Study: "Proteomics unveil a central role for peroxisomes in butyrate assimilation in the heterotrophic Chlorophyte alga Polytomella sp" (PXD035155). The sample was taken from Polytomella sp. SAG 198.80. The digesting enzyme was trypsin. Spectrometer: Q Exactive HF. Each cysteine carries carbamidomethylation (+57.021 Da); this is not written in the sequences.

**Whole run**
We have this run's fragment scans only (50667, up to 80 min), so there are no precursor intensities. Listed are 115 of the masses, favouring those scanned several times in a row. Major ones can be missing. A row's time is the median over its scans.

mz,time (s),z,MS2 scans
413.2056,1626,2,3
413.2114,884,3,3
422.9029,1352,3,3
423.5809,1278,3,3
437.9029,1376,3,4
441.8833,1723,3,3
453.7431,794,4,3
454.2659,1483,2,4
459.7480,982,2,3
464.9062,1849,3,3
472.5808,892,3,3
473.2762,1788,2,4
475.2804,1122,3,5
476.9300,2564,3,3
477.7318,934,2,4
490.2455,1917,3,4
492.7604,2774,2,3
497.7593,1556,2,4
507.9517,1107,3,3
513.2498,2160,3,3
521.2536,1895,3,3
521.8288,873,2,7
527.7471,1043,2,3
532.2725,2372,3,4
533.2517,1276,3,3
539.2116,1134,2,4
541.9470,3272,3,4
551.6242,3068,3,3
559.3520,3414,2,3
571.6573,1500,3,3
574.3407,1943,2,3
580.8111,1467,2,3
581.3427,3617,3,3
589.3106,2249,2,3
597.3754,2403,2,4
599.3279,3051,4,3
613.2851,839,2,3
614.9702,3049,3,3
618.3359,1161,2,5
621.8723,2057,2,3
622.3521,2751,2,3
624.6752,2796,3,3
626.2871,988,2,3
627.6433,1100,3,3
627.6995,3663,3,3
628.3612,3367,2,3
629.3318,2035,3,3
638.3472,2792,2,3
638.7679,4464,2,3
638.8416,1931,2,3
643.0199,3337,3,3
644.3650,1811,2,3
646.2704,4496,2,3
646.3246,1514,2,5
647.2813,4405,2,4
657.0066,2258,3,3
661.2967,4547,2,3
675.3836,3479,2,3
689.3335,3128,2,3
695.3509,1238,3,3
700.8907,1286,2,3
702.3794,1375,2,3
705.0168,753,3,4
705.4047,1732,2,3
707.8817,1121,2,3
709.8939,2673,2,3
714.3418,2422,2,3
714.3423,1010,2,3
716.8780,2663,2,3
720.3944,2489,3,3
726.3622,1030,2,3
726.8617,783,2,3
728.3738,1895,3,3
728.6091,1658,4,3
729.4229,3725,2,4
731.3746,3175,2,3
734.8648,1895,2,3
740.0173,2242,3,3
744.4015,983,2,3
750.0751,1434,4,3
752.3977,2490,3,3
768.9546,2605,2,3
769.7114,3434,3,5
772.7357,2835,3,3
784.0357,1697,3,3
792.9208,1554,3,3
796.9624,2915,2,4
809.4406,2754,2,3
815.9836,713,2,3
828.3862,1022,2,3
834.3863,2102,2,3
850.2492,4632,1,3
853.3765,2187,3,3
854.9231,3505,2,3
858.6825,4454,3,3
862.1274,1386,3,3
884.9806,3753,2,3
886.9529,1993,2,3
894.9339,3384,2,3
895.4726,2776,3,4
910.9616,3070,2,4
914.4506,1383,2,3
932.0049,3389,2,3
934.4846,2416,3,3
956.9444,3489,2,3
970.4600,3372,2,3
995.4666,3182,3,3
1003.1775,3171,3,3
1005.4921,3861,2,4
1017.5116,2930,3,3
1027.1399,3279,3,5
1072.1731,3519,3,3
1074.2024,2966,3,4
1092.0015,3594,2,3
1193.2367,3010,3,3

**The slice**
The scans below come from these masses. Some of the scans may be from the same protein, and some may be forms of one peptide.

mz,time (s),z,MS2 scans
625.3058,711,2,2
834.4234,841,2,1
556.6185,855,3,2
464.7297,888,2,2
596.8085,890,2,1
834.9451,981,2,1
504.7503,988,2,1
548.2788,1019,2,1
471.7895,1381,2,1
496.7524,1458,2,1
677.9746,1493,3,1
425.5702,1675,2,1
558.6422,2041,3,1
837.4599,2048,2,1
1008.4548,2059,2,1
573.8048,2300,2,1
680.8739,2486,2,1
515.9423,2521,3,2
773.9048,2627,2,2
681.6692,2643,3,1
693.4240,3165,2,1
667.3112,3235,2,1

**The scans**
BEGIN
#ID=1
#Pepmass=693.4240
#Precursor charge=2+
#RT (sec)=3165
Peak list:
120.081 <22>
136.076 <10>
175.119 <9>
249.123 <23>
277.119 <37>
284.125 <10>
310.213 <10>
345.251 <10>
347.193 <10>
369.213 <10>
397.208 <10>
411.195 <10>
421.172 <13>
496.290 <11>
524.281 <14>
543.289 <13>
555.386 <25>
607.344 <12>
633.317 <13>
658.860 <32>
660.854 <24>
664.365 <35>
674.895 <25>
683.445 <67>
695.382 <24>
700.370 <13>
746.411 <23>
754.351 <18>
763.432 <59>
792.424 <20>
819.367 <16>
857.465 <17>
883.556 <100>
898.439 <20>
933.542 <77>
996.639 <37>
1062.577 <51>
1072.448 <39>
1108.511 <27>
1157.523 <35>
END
Proposed peptide: EFILSLGAPIVVK
How sure: confident, 99%
Fragment assignments: 883.56 (y9), 683.45 (y7), 277.12 (b2), 996.64 (y10), 555.39 (y5), 249.12 (a2), 120.08 (imm F), 310.21 (int PIV), 345.25 (y3)
Probably mixed in: IDPEGLVGFLAEK/2 at m/z 694.38, with 347.19 (y3), 607.34 (y5), 664.37 (y6), 763.43 (y7), 933.54 (y9), 1062.58 (y10)

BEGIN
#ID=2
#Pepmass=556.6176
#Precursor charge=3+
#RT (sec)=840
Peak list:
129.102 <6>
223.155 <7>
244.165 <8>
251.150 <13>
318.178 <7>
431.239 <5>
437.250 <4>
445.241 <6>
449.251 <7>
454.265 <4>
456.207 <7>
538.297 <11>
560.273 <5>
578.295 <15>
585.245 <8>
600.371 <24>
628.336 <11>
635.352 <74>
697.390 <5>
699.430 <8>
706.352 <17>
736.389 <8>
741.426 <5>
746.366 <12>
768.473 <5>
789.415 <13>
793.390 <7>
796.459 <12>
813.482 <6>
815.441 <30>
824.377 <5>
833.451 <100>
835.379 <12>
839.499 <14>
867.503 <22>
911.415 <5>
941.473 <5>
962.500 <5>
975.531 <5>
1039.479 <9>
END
Proposed peptide: HLPTEQEPTPTVYR
How sure: confident, 99%
Fragment assignments: 833.45 (y7), 635.35 (y5), 815.44 (y7-H2O), 706.35 (b6), 578.30 (b5), 251.15 (b2), 538.30 (y4), 736.39 (y6), 223.16 (a2), 449.25 (b4), 318.18 (y5²⁺), 456.21 (int PTEQ), 962.50 (y8), 431.24 (b4-H2O), 437.25 (y3)

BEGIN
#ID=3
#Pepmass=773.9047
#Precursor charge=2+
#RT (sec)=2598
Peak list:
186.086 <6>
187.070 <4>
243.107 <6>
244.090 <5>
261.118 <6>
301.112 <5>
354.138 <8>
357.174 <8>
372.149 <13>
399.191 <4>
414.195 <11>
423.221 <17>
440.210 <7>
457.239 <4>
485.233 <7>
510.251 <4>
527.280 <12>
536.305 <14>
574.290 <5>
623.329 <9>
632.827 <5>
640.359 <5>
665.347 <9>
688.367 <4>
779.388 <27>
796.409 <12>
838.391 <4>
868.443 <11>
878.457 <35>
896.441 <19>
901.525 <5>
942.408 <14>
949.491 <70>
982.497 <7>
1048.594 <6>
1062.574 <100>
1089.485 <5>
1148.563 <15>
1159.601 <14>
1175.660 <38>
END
Proposed peptide: AN[+0.9840]GQILAVNEIFEK
How sure: confident, 99%
Fragment assignments: 1062.57 (y9), 949.49 (y8), 1175.66 (y10), 878.46 (y7), 779.39 (y6), 423.22 (y3), 536.31 (y4), 372.15 (b4), 414.20 (int N[+0.9840]GQI), 665.35 (y5), 354.14 (b4-H2O), 357.17 (int NEI), 485.23 (b5), 186.09 (int GQ), 301.11 (int N[+0.9840]GQ), 244.09 (b3), 187.07 (b2), 457.24 (a5)

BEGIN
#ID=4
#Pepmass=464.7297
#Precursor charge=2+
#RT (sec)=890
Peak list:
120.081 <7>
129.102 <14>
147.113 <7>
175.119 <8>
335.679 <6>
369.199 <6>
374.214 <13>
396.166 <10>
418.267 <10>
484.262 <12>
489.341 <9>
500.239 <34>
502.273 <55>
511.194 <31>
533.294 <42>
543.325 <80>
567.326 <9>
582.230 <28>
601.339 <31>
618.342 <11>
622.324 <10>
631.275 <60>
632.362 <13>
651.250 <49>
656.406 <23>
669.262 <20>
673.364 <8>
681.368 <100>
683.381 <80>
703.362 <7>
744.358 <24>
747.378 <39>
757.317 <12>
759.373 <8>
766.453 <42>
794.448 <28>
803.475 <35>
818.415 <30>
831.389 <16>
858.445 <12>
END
Proposed peptide: [-17.0265]-QFHDASIK
How sure: confident, 99%
Fragment assignments: 651.25 (b6-H2O), 533.29 (y5), 511.19 (b4), 582.23 (b5), 669.26 (b6), 129.10 (y1-H2O), 418.27 (y4), 396.17 (b3), 147.11 (y1), 120.08 (imm F), 335.68 (y6²⁺)

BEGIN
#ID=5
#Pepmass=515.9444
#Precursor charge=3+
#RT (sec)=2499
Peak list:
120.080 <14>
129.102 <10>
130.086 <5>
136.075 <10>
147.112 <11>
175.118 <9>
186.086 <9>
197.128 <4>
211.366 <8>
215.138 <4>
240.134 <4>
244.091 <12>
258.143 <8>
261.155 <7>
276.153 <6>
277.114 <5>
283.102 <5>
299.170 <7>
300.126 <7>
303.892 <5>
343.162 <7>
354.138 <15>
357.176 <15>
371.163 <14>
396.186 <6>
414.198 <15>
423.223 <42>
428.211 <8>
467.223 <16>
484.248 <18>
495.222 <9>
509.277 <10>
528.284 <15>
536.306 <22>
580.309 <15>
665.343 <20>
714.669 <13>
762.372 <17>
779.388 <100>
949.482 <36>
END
Relative to scan 3, the neutral mass is about 0.98 Da lighter. Shared peaks include that scan's y3, y4, y5, y6 and y8. Shifted by that mass: scan 3's b2 to 186.09, b4 to 371.16, b5 to 484.25.
Proposed peptide: ANGQILAVNEIFEK
How sure: confident, 99%
Fragment assignments: 779.39 (y6), 423.22 (y3), 949.48 (y8), 536.31 (y4), 665.34 (y5), 484.25 (b5), 762.37 (y6-NH3), 467.22 (b5-NH3), 414.20 (int AVNE), 357.18 (int NEI), 580.31 (b6-NH3), 354.14 (b4-NH3), 120.08 (imm F), 371.16 (b4), 244.09 (int NE), 147.11 (y1), 129.10 (y1-H2O), 186.09 (b2), 258.14 (y2-H2O), 299.17 (int GQI), 300.13 (int NGQ), 276.15 (y2), 130.09 (y1-NH3), 277.11 (int FE)

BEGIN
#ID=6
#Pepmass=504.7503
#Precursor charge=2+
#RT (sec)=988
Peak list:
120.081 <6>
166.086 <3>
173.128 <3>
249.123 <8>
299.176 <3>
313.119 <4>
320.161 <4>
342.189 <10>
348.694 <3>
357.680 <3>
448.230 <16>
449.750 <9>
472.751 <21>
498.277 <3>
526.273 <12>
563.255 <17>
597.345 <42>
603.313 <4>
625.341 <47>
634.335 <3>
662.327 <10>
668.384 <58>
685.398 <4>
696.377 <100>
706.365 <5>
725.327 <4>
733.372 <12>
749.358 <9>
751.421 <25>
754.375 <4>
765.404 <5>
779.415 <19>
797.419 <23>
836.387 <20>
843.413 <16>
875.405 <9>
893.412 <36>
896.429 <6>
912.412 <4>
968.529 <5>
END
Proposed peptide: ANRPSVAM[+15.9949]F
How sure: confident, 99%
Fragment assignments: 696.38 (b7), 668.38 (a7), 625.34 (b6), 597.35 (a6), 472.75 (parent-CH4SO²⁺), 779.42 (b8-CH4SO), 843.41 (b8), 526.27 (b5), 342.19 (b3), 249.12 (y2-CH4SO), 120.08 (imm F), 313.12 (y2), 603.31 (y6-CH4SO), 320.16 (y3-CH4SO), 166.09 (y1), 348.69 (b7²⁺), 498.28 (a5)

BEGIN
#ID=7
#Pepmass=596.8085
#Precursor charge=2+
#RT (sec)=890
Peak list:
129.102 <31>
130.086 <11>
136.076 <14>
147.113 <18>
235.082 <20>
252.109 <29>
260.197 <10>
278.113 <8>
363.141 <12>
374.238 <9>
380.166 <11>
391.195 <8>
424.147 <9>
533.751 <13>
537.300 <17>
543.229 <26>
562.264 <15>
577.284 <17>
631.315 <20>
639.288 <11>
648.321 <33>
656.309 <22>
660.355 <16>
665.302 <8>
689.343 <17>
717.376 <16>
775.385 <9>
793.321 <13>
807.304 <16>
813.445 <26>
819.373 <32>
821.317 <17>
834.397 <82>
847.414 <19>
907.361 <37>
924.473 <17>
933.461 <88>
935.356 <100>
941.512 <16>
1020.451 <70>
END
Proposed peptide: MKVWAEDSVK
How sure: confident, 99%
Fragment assignments: 933.46 (y8), 834.40 (y7), 648.32 (y6), 129.10 (y1-H2O), 147.11 (y1), 577.28 (y5), 130.09 (y1-NH3)

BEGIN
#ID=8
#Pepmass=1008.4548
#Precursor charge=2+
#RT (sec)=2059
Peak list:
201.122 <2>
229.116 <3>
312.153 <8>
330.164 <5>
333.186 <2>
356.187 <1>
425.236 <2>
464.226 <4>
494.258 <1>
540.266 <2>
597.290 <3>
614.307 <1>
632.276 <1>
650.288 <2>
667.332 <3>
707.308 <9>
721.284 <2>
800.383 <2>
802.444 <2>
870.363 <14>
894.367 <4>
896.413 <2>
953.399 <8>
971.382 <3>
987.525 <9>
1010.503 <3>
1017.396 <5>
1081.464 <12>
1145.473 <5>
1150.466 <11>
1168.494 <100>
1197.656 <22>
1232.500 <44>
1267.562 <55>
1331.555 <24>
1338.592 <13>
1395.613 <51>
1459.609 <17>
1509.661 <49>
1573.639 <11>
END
Proposed peptide: DLTLNGAVSQM[+15.9949]YNEMASR
How sure: confident, 99%
Fragment assignments: 1168.49 (y10-CH4SO), 1267.56 (y11-CH4SO), 1395.61 (y13-CH4SO), 1509.66 (y14-CH4SO), 1232.50 (y10), 1331.56 (y11), 1459.61 (y13), 870.36 (y7), 1338.59 (y12-CH4SO), 1081.46 (y9-CH4SO), 1573.64 (y14), 707.31 (y6), 953.40 (y8-CH4SO), 312.15 (b3-H2O), 1017.40 (y8), 330.16 (b3), 1145.47 (y9), 464.23 (y4), 667.33 (b7-H2O), 597.29 (b6-NH3), 229.12 (b2), 201.12 (a2), 333.19 (y3), 425.24 (b4-H2O), 540.27 (b5-NH3), 356.19 (int LNGA), 614.31 (b6)

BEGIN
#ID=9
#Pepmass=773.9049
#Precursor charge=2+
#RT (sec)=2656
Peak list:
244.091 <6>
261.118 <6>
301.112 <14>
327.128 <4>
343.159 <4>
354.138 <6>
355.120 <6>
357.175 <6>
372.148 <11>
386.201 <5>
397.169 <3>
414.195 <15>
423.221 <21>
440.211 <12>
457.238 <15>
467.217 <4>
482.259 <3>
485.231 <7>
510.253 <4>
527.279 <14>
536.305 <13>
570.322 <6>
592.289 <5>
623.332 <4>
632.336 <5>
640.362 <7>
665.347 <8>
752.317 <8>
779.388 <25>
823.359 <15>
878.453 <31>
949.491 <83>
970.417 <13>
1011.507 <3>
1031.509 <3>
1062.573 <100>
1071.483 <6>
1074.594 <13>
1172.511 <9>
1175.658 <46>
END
The same precursor as scan 3. Shared peaks include that scan's y3, y4, y5, y6, y7, y8, y9 and y10.
Proposed peptide: AN[+0.9840]GQILAVNEIFEK
How sure: fairly confident, 95%
Fragment assignments: 1062.57 (y9), 949.49 (y8), 1175.66 (y10), 878.45 (y7), 779.39 (y6), 423.22 (y3), 457.24 (a5), 414.20 (int N[+0.9840]GQI), 301.11 (int N[+0.9840]GQ), 536.31 (y4), 372.15 (b4), 665.35 (y5), 485.23 (b5), 357.18 (int NEI), 355.12 (b4-NH3), 354.14 (b4-H2O), 244.09 (b3), 343.16 (int VNE), 467.22 (b5-H2O), 1011.51 (b10)

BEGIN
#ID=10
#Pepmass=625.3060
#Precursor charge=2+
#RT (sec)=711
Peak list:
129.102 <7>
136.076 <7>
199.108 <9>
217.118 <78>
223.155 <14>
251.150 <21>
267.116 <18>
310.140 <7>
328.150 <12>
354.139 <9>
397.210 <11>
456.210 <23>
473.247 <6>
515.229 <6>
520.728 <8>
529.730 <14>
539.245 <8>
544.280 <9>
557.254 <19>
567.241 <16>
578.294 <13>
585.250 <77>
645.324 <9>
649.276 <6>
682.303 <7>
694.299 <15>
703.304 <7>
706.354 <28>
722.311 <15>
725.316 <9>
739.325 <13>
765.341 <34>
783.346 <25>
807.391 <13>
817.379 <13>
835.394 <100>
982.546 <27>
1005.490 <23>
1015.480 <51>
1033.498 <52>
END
Against scan 2, this peptide measures about 418.23 Da lighter. Shared peaks include scan 2's b2, b5 and b6. Moved by the same mass: that scan's y5 to 217.12 (y2 here).
Proposed peptide: HLPTEQEPTPT
How sure: confident, 99%
Fragment assignments: 835.39 (b7), 217.12 (y2), 585.25 (int PTEQE), 1033.50 (b9), 1015.48 (b9-H2O), 706.35 (b6), 783.35 (y7-H2O), 456.21 (int PTEQ), 251.15 (b2), 223.16 (a2), 817.38 (b7-H2O), 578.29 (b5), 328.15 (int PTE), 397.21 (y4-H2O), 199.11 (y2-H2O), 682.30 (int PTEQEP), 310.14 (int PTE-H2O)

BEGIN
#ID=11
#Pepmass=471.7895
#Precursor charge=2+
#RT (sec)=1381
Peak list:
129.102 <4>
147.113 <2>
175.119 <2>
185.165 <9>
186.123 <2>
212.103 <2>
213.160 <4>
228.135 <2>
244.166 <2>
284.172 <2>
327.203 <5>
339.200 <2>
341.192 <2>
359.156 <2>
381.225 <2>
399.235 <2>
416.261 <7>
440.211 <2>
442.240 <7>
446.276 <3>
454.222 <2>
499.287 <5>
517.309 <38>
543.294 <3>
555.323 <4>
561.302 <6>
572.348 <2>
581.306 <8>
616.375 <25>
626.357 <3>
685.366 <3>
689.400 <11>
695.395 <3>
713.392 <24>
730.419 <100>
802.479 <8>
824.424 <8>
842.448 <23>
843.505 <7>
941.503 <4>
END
Proposed peptide: VLNVTALGR
How sure: confident, 99%
Fragment assignments: 730.42 (y7), 517.31 (y5), 616.38 (y6), 713.39 (y7-NH3), 185.17 (a2), 416.26 (y4), 843.51 (y8), 327.20 (b3), 213.16 (b2), 175.12 (y1), 228.14 (int LN), 399.24 (y4-NH3)
Probably mixed in: IGTAEVESALTGHK/3 at m/z 471.58, with 147.11 (y1), 284.17 (y2), 341.19 (y3), 442.24 (y4), 555.32 (y5), 626.36 (y6), 941.50 (y9)

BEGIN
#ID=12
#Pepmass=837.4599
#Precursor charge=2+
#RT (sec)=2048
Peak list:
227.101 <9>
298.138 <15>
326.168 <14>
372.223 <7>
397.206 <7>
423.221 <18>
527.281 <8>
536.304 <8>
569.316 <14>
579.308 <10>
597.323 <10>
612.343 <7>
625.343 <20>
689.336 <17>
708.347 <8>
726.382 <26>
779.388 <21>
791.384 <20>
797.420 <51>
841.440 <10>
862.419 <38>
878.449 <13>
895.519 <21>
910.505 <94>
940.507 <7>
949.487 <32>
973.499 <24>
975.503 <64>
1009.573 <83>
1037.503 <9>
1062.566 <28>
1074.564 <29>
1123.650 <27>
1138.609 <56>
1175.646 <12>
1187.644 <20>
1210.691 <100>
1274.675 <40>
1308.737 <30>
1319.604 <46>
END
Relative to scan 5, this peptide measures about 128.09 Da heavier. Recurring here: that scan's y3, y4, y6 and y8. Moved by the same mass: that scan's b5 to 612.34 (b6 here).
Proposed peptide: KANGQILAVNEIFEK
How sure: confident, 99%
Fragment assignments: 1009.57 (b10), 1138.61 (b11), 949.49 (y8), 1062.57 (y9), 779.39 (y6), 895.52 (b9), 423.22 (y3), 878.45 (y7), 1175.65 (y10), 536.30 (y4), 612.34 (b6)

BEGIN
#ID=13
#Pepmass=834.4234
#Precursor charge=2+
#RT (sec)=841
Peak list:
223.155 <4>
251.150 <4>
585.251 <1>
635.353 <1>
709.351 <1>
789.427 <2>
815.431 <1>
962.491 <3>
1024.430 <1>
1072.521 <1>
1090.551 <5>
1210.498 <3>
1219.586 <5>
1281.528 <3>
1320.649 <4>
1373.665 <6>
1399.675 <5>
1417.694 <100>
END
The same neutral mass as scan 2, at another charge and at about the same time. Shared peaks include scan 2's b2, y5 and y8.
Proposed peptide: HLPTEQEPTPTVYR
How sure: fairly confident, 90%
Fragment assignments: 1417.69 (y12), 1399.68 (y12-H2O), 1090.55 (y9), 1219.59 (y10), 1320.65 (y11), 223.16 (a2), 251.15 (b2), 962.49 (y8), 585.25 (int PTEQE), 815.43 (y7-H2O), 635.35 (y5), 709.35 (y12²⁺)

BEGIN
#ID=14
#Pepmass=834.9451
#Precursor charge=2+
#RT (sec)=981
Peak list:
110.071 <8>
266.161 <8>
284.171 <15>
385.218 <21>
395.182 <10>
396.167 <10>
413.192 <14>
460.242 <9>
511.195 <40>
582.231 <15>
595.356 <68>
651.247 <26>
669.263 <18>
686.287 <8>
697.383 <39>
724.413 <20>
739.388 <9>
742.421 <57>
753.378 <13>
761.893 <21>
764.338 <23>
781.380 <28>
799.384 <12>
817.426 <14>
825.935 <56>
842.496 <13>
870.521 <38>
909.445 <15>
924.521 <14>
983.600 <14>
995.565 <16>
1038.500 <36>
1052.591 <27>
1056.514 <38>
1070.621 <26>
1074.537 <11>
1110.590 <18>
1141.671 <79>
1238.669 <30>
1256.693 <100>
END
Proposed peptide: QFHDASIKFPITHK
How sure: confident, 99%
Fragment assignments: 1256.69 (y11), 1141.67 (y10), 595.36 (y5), 742.42 (y6), 825.94 (parent-H2O²⁺), 511.20 (b4-NH3), 697.38 (y12²⁺), 870.52 (y7), 1056.51 (b9-H2O), 385.22 (y3), 761.89 (b13²⁺), 724.41 (y6-H2O), 669.26 (b6-NH3), 284.17 (y2), 582.23 (b5-NH3), 983.60 (y8), 413.19 (b3), 753.38 (b13-NH3²⁺), 1074.54 (b9), 395.18 (b3-H2O), 396.17 (b3-NH3), 266.16 (y2-H2O), 110.07 (imm H), 686.29 (b6)

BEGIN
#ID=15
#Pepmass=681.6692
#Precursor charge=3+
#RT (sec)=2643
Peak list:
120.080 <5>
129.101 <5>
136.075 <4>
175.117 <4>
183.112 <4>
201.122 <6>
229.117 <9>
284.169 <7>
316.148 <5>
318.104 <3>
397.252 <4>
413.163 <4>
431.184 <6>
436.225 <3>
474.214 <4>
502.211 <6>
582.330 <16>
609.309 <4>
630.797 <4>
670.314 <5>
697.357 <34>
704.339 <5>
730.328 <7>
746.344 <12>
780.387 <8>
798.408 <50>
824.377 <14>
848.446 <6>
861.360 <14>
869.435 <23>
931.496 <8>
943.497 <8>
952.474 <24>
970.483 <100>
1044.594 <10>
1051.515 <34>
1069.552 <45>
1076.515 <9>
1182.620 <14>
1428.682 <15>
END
Proposed peptide: LDSDLADMLVTATN[+0.9840]GQLHK
How sure: confident, 98%
Fragment assignments: 970.48 (y9), 798.41 (y7), 1069.55 (y10), 697.36 (y6), 952.47 (y9-H2O), 869.44 (y8), 582.33 (y5), 861.36 (b8), 229.12 (b2), 780.39 (y7-H2O), 284.17 (y2), 730.33 (b7), 201.12 (a2), 129.10 (y1-H2O), 316.15 (b3), 397.25 (y3), 413.16 (b4-H2O), 436.23 (int GQLH)

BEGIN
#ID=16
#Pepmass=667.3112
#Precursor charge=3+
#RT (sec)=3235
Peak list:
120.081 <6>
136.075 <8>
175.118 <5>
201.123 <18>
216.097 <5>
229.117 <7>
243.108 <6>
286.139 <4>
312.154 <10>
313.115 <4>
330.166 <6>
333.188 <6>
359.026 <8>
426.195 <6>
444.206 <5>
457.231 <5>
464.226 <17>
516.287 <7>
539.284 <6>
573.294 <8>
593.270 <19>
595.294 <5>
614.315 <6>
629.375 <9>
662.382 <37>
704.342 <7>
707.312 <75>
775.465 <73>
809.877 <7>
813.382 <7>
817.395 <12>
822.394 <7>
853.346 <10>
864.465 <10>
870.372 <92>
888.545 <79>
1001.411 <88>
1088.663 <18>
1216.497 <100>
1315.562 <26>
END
Against scan 8, this peptide measures about 15.98 Da lighter. The peaks in common include scan 8's b2, b3, b6, y3, y4, y6 and y7. Shifted by that mass: that scan's y8 to 1001.41, y10 to 1216.50, y11 to 1315.56.
Proposed peptide: DLTLNGAVSQMYNEMASR
How sure: confident, 98%
Fragment assignments: 1216.50 (y10), 870.37 (y7), 1001.41 (y8), 707.31 (y6), 1315.56 (y11), 593.27 (y5), 201.12 (a2), 464.23 (y4), 312.15 (b3-H2O), 853.35 (y7-NH3), 136.08 (imm Y), 229.12 (b2), 539.28 (b5-H2O), 333.19 (y3), 243.11 (int NGA), 330.17 (b3), 614.32 (b6), 175.12 (y1), 216.10 (int SQ)

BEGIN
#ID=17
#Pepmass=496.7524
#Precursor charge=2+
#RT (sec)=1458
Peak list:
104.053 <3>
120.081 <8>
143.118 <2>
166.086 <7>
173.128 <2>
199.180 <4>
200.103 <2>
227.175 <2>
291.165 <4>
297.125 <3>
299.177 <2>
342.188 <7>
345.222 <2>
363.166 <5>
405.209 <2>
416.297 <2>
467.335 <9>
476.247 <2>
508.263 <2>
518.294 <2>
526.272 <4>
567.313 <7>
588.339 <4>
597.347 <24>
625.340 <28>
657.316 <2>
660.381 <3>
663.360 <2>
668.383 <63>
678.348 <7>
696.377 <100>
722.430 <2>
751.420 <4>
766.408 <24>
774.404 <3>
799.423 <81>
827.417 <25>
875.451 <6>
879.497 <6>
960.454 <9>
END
Against scan 6, the neutral mass is about 16.00 Da lighter. Recurring here: scan 6's b3, b5, b6, b7 and y1. Moved by the same mass: that scan's b8 to 827.42, y2 to 297.13.
Proposed peptide: ANRPSVAMF
How sure: confident, 99%
Fragment assignments: 696.38 (b7), 799.42 (a8), 668.38 (a7), 625.34 (b6), 827.42 (b8), 597.35 (a6), 120.08 (imm F), 166.09 (y1), 342.19 (b3), 526.27 (b5), 104.05 (imm M), 297.13 (y2), 508.26 (b5-H2O), 405.21 (b8-H2O²⁺)

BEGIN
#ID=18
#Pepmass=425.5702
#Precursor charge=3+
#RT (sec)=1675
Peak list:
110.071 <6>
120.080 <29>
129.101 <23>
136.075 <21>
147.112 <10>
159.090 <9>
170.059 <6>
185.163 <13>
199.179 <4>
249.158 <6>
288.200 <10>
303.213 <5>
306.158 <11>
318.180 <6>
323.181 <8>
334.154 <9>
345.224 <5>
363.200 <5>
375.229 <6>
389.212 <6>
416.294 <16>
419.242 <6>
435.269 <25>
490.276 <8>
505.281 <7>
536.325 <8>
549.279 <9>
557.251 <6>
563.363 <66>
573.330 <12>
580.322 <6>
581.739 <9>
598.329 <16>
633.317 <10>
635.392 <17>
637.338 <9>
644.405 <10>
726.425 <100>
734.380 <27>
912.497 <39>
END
Proposed peptide: SKFWYFLRK
How sure: confident, 99%
Fragment assignments: 726.43 (y5), 563.36 (y4), 912.50 (y6), 120.08 (imm F), 129.10 (y1-H2O), 136.08 (imm Y), 416.29 (y3), 306.16 (int FW-CO), 147.11 (y1), 334.15 (int FW), 549.28 (b4), 159.09 (imm W), 580.32 (int YFLR), 303.21 (y2), 363.20 (b3)

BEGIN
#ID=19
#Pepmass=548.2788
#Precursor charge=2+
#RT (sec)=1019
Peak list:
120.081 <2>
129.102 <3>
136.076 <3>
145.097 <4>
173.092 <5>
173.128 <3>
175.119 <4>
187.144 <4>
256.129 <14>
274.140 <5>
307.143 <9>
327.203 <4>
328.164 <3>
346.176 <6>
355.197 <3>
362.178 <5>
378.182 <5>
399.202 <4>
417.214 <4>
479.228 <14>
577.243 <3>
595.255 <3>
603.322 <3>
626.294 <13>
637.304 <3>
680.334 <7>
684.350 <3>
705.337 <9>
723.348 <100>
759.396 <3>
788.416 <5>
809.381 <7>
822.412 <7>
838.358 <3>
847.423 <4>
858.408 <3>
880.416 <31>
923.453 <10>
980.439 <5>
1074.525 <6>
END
Proposed peptide: TATVPFTACK
How sure: confident, 99%
Fragment assignments: 723.35 (y6), 256.13 (b3-H2O), 479.23 (y4), 626.29 (y5), 705.34 (y6-H2O), 307.14 (y2), 822.41 (y7), 346.18 (int PFT), 274.14 (b3), 378.18 (y3), 173.09 (b2), 362.18 (y6²⁺), 145.10 (a2), 417.21 (int PFTA), 577.24 (int PFTAC), 129.10 (y1-H2O), 355.20 (b4-H2O), 328.16 (int PFT-H2O), 120.08 (imm F)

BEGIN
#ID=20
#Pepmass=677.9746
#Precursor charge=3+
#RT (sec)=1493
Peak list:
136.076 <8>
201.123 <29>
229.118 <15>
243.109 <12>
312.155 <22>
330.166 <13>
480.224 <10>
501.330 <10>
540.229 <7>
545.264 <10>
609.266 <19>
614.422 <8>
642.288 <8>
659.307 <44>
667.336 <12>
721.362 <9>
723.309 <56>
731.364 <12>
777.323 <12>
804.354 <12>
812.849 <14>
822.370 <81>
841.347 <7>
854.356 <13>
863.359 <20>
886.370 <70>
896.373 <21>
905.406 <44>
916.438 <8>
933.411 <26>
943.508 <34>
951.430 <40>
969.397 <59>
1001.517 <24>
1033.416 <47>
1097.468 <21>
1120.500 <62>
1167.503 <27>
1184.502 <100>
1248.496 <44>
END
Relative to scan 8, the neutral mass is about 16.01 Da heavier. The peaks in common include scan 8's b2 and b3. Shifted by that mass: that scan's y4 to 480.22, y6 to 723.31, y7 to 886.37, y8 to 1033.42, y10 to 1248.50.
Proposed peptide: DLTLNGAVSQM[+15.9949]YNEM[+15.9949]ASR
How sure: fairly confident, 90%
Fragment assignments: 1184.50 (y10-CH4SO), 822.37 (y7-CH4SO), 886.37 (y7), 723.31 (y6), 1033.42 (y8), 1248.50 (y10), 659.31 (y6-CH4SO), 201.12 (a2), 312.16 (b3-H2O), 1097.47 (y9-CH4SO), 609.27 (y5), 229.12 (b2), 330.17 (b3), 667.34 (b7-H2O), 243.11 (int NGA), 545.26 (y5-CH4SO), 480.22 (y4), 136.08 (imm Y)

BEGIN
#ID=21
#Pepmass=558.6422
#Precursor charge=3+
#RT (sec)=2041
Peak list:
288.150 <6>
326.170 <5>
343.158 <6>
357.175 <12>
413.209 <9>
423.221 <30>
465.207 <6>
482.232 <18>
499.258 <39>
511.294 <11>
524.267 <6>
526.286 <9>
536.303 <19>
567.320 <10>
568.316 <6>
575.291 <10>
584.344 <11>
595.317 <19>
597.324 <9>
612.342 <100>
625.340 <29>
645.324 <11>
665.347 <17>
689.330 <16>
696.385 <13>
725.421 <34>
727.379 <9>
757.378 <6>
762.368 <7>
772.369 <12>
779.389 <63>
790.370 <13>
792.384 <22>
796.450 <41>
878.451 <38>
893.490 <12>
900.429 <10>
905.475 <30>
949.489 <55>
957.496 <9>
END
Same neutral mass as scan 12, in a different charge state and at about the same time. Shared peaks include that scan's b6, y3, y4, y6, y7 and y8.
Proposed peptide: KANGQILAVNEIFEK
How sure: confident, 99%
Fragment assignments: 612.34 (b6), 779.39 (y6), 949.49 (y8), 796.45 (b8), 499.26 (b5), 878.45 (y7), 725.42 (b7), 423.22 (y3), 595.32 (b6-NH3), 536.30 (y4), 482.23 (b5-NH3), 665.35 (y5), 357.18 (int NEI), 584.34 (a6), 413.21 (int NGQI), 762.37 (y6-NH3), 343.16 (int VNE)

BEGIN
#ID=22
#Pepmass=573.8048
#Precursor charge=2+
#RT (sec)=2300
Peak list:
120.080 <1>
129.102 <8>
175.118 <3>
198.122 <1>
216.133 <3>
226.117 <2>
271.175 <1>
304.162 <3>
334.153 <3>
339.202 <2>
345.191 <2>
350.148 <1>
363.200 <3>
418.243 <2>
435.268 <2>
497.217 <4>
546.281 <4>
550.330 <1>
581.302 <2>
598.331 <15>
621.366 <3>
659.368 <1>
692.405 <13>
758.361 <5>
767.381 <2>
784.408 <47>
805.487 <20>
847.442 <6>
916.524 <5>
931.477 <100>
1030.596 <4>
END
Relative to scan 18, this peptide measures about 128.09 Da lighter. Shared peaks include scan 18's b3. Shifted by that mass: scan 18's y2 to 175.12 (y1 here), y4 to 435.27 (y3 here), y5 to 598.33 (y4 here), y6 to 784.41 (y5 here).
Proposed peptide: SKFWYFLR
How sure: confident, 99%
Fragment assignments: 931.48 (y6), 784.41 (y5), 598.33 (y4), 497.22 (int FWY), 175.12 (y1), 216.13 (b2), 363.20 (b3), 334.15 (int FW), 418.24 (y3-NH3), 581.30 (y4-NH3), 767.38 (y5-NH3), 435.27 (y3), 345.19 (b3-H2O), 120.08 (imm F), 271.18 (y2-NH3), 198.12 (b2-H2O), 350.15 (int WY)
Probably mixed in: LPQLAAIVYR/2 at m/z 572.35, with 339.20 (b3), 550.33 (y4), 621.37 (y5), 692.41 (y6), 805.49 (y7), 1030.60 (y9)

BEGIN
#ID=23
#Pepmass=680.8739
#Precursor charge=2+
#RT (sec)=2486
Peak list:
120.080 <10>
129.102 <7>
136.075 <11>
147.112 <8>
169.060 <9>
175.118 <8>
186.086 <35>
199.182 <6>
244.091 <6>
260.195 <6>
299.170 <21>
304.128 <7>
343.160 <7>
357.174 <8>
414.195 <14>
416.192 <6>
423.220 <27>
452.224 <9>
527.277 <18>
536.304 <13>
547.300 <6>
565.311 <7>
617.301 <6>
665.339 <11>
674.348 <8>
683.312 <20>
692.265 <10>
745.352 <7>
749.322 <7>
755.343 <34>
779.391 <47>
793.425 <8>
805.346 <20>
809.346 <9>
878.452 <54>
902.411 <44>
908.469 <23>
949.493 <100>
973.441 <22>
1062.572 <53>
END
Compared with scan 5, this peptide measures about 185.08 Da lighter. The peaks in common include scan 5's y1, y3, y4, y5, y6 and y8. Moved by the same mass: scan 5's b4 to 186.09 (b2 here), b5 to 299.17 (b3 here).
Proposed peptide: GQILAVNEIFEK
How sure: confident, 99%
Fragment assignments: 949.49 (y8), 878.45 (y7), 1062.57 (y9), 779.39 (y6), 186.09 (b2), 423.22 (y3), 299.17 (b3), 414.20 (int AVNE), 536.30 (y4), 665.34 (y5), 120.08 (imm F), 169.06 (b2-NH3), 147.11 (y1), 357.17 (int NEI), 129.10 (y1-H2O), 343.16 (int VNE), 244.09 (int NE)

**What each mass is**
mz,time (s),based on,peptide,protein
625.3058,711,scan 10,HLPTEQEPTPT,60S ribosomal protein L18a (A0A7S0YJ75)
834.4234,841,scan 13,HLPTEQEPTPTVYR,60S ribosomal protein L18a (A0A7S0YJ75)
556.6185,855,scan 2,HLPTEQEPTPTVYR,60S ribosomal protein L18a (A0A7S0YJ75)
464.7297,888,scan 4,[-17.0265]-QFHDASIK,60S ribosomal protein L18a (A0A7S0YJ75)
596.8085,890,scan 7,MKVWAEDSVK,60S ribosomal protein L18a (A0A7S0YJ75)
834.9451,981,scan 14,QFHDASIKFPITHK,60S ribosomal protein L18a (A0A7S0YJ75)
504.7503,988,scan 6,ANRPSVAM[+15.9949]F,60S ribosomal protein L18a (A0A7S0YJ75)
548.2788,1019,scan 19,TATVPFTACK,60S ribosomal protein L18a (A0A7S0YJ75)
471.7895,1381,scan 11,VLNVTALGR,phosphoribosylamine--glycine ligase (A0A7S0VGP5)
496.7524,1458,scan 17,ANRPSVAMF,60S ribosomal protein L18a (A0A7S0YJ75)
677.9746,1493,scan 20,DLTLNGAVSQM[+15.9949]YNEM[+15.9949]ASR,60S ribosomal protein L18a (A0A7S0YJ75)
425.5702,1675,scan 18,SKFWYFLRK,60S ribosomal protein L18a (A0A7S0YJ75)
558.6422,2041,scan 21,KANGQILAVNEIFEK,60S ribosomal protein L18a (A0A7S0YJ75)
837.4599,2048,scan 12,KANGQILAVNEIFEK,60S ribosomal protein L18a (A0A7S0YJ75)
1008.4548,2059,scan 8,DLTLNGAVSQM[+15.9949]YNEMASR,60S ribosomal protein L18a (A0A7S0YJ75)
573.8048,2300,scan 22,SKFWYFLR,60S ribosomal protein L18a (A0A7S0YJ75)
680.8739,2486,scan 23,GQILAVNEIFEK,60S ribosomal protein L18a (A0A7S0YJ75)
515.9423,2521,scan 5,ANGQILAVNEIFEK,60S ribosomal protein L18a (A0A7S0YJ75)
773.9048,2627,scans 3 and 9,AN[+0.9840]GQILAVNEIFEK,60S ribosomal protein L18a (A0A7S0YJ75)
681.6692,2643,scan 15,LDSDLADMLVTATN[+0.9840]GQLHK,phosphoribosylamine--glycine ligase (A0A7S0VGP5)
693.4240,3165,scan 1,EFILSLGAPIVVK,phosphoribosylamine--glycine ligase (A0A7S0VGP5)
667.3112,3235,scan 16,DLTLNGAVSQMYNEMASR,60S ribosomal protein L18a (A0A7S0YJ75)

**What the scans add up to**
- Scans 1, 11 and 15: 3 peptides of phosphoribosylamine--glycine ligase (PPAR00522_LOCUS16415, A0A7S0VGP5, Polytomella parva). These scans cover residues 174-186, 344-362 and 424-432 of its 470 residues.
- Scans 2, 3, 4, 5, 6, 7, 8, 9, 10, 12, 13, 14, 16, 17, 18, 19, 20, 21, 22 and 23: 13 peptides of 60S ribosomal protein L18a (PPAR00522_LOCUS14045, A0A7S0YJ75, Polytomella parva). These scans cover residues 18-41, 44-52, 58-72, 101-118, 131-140, 146-159 and 174-182 of its 182 residues.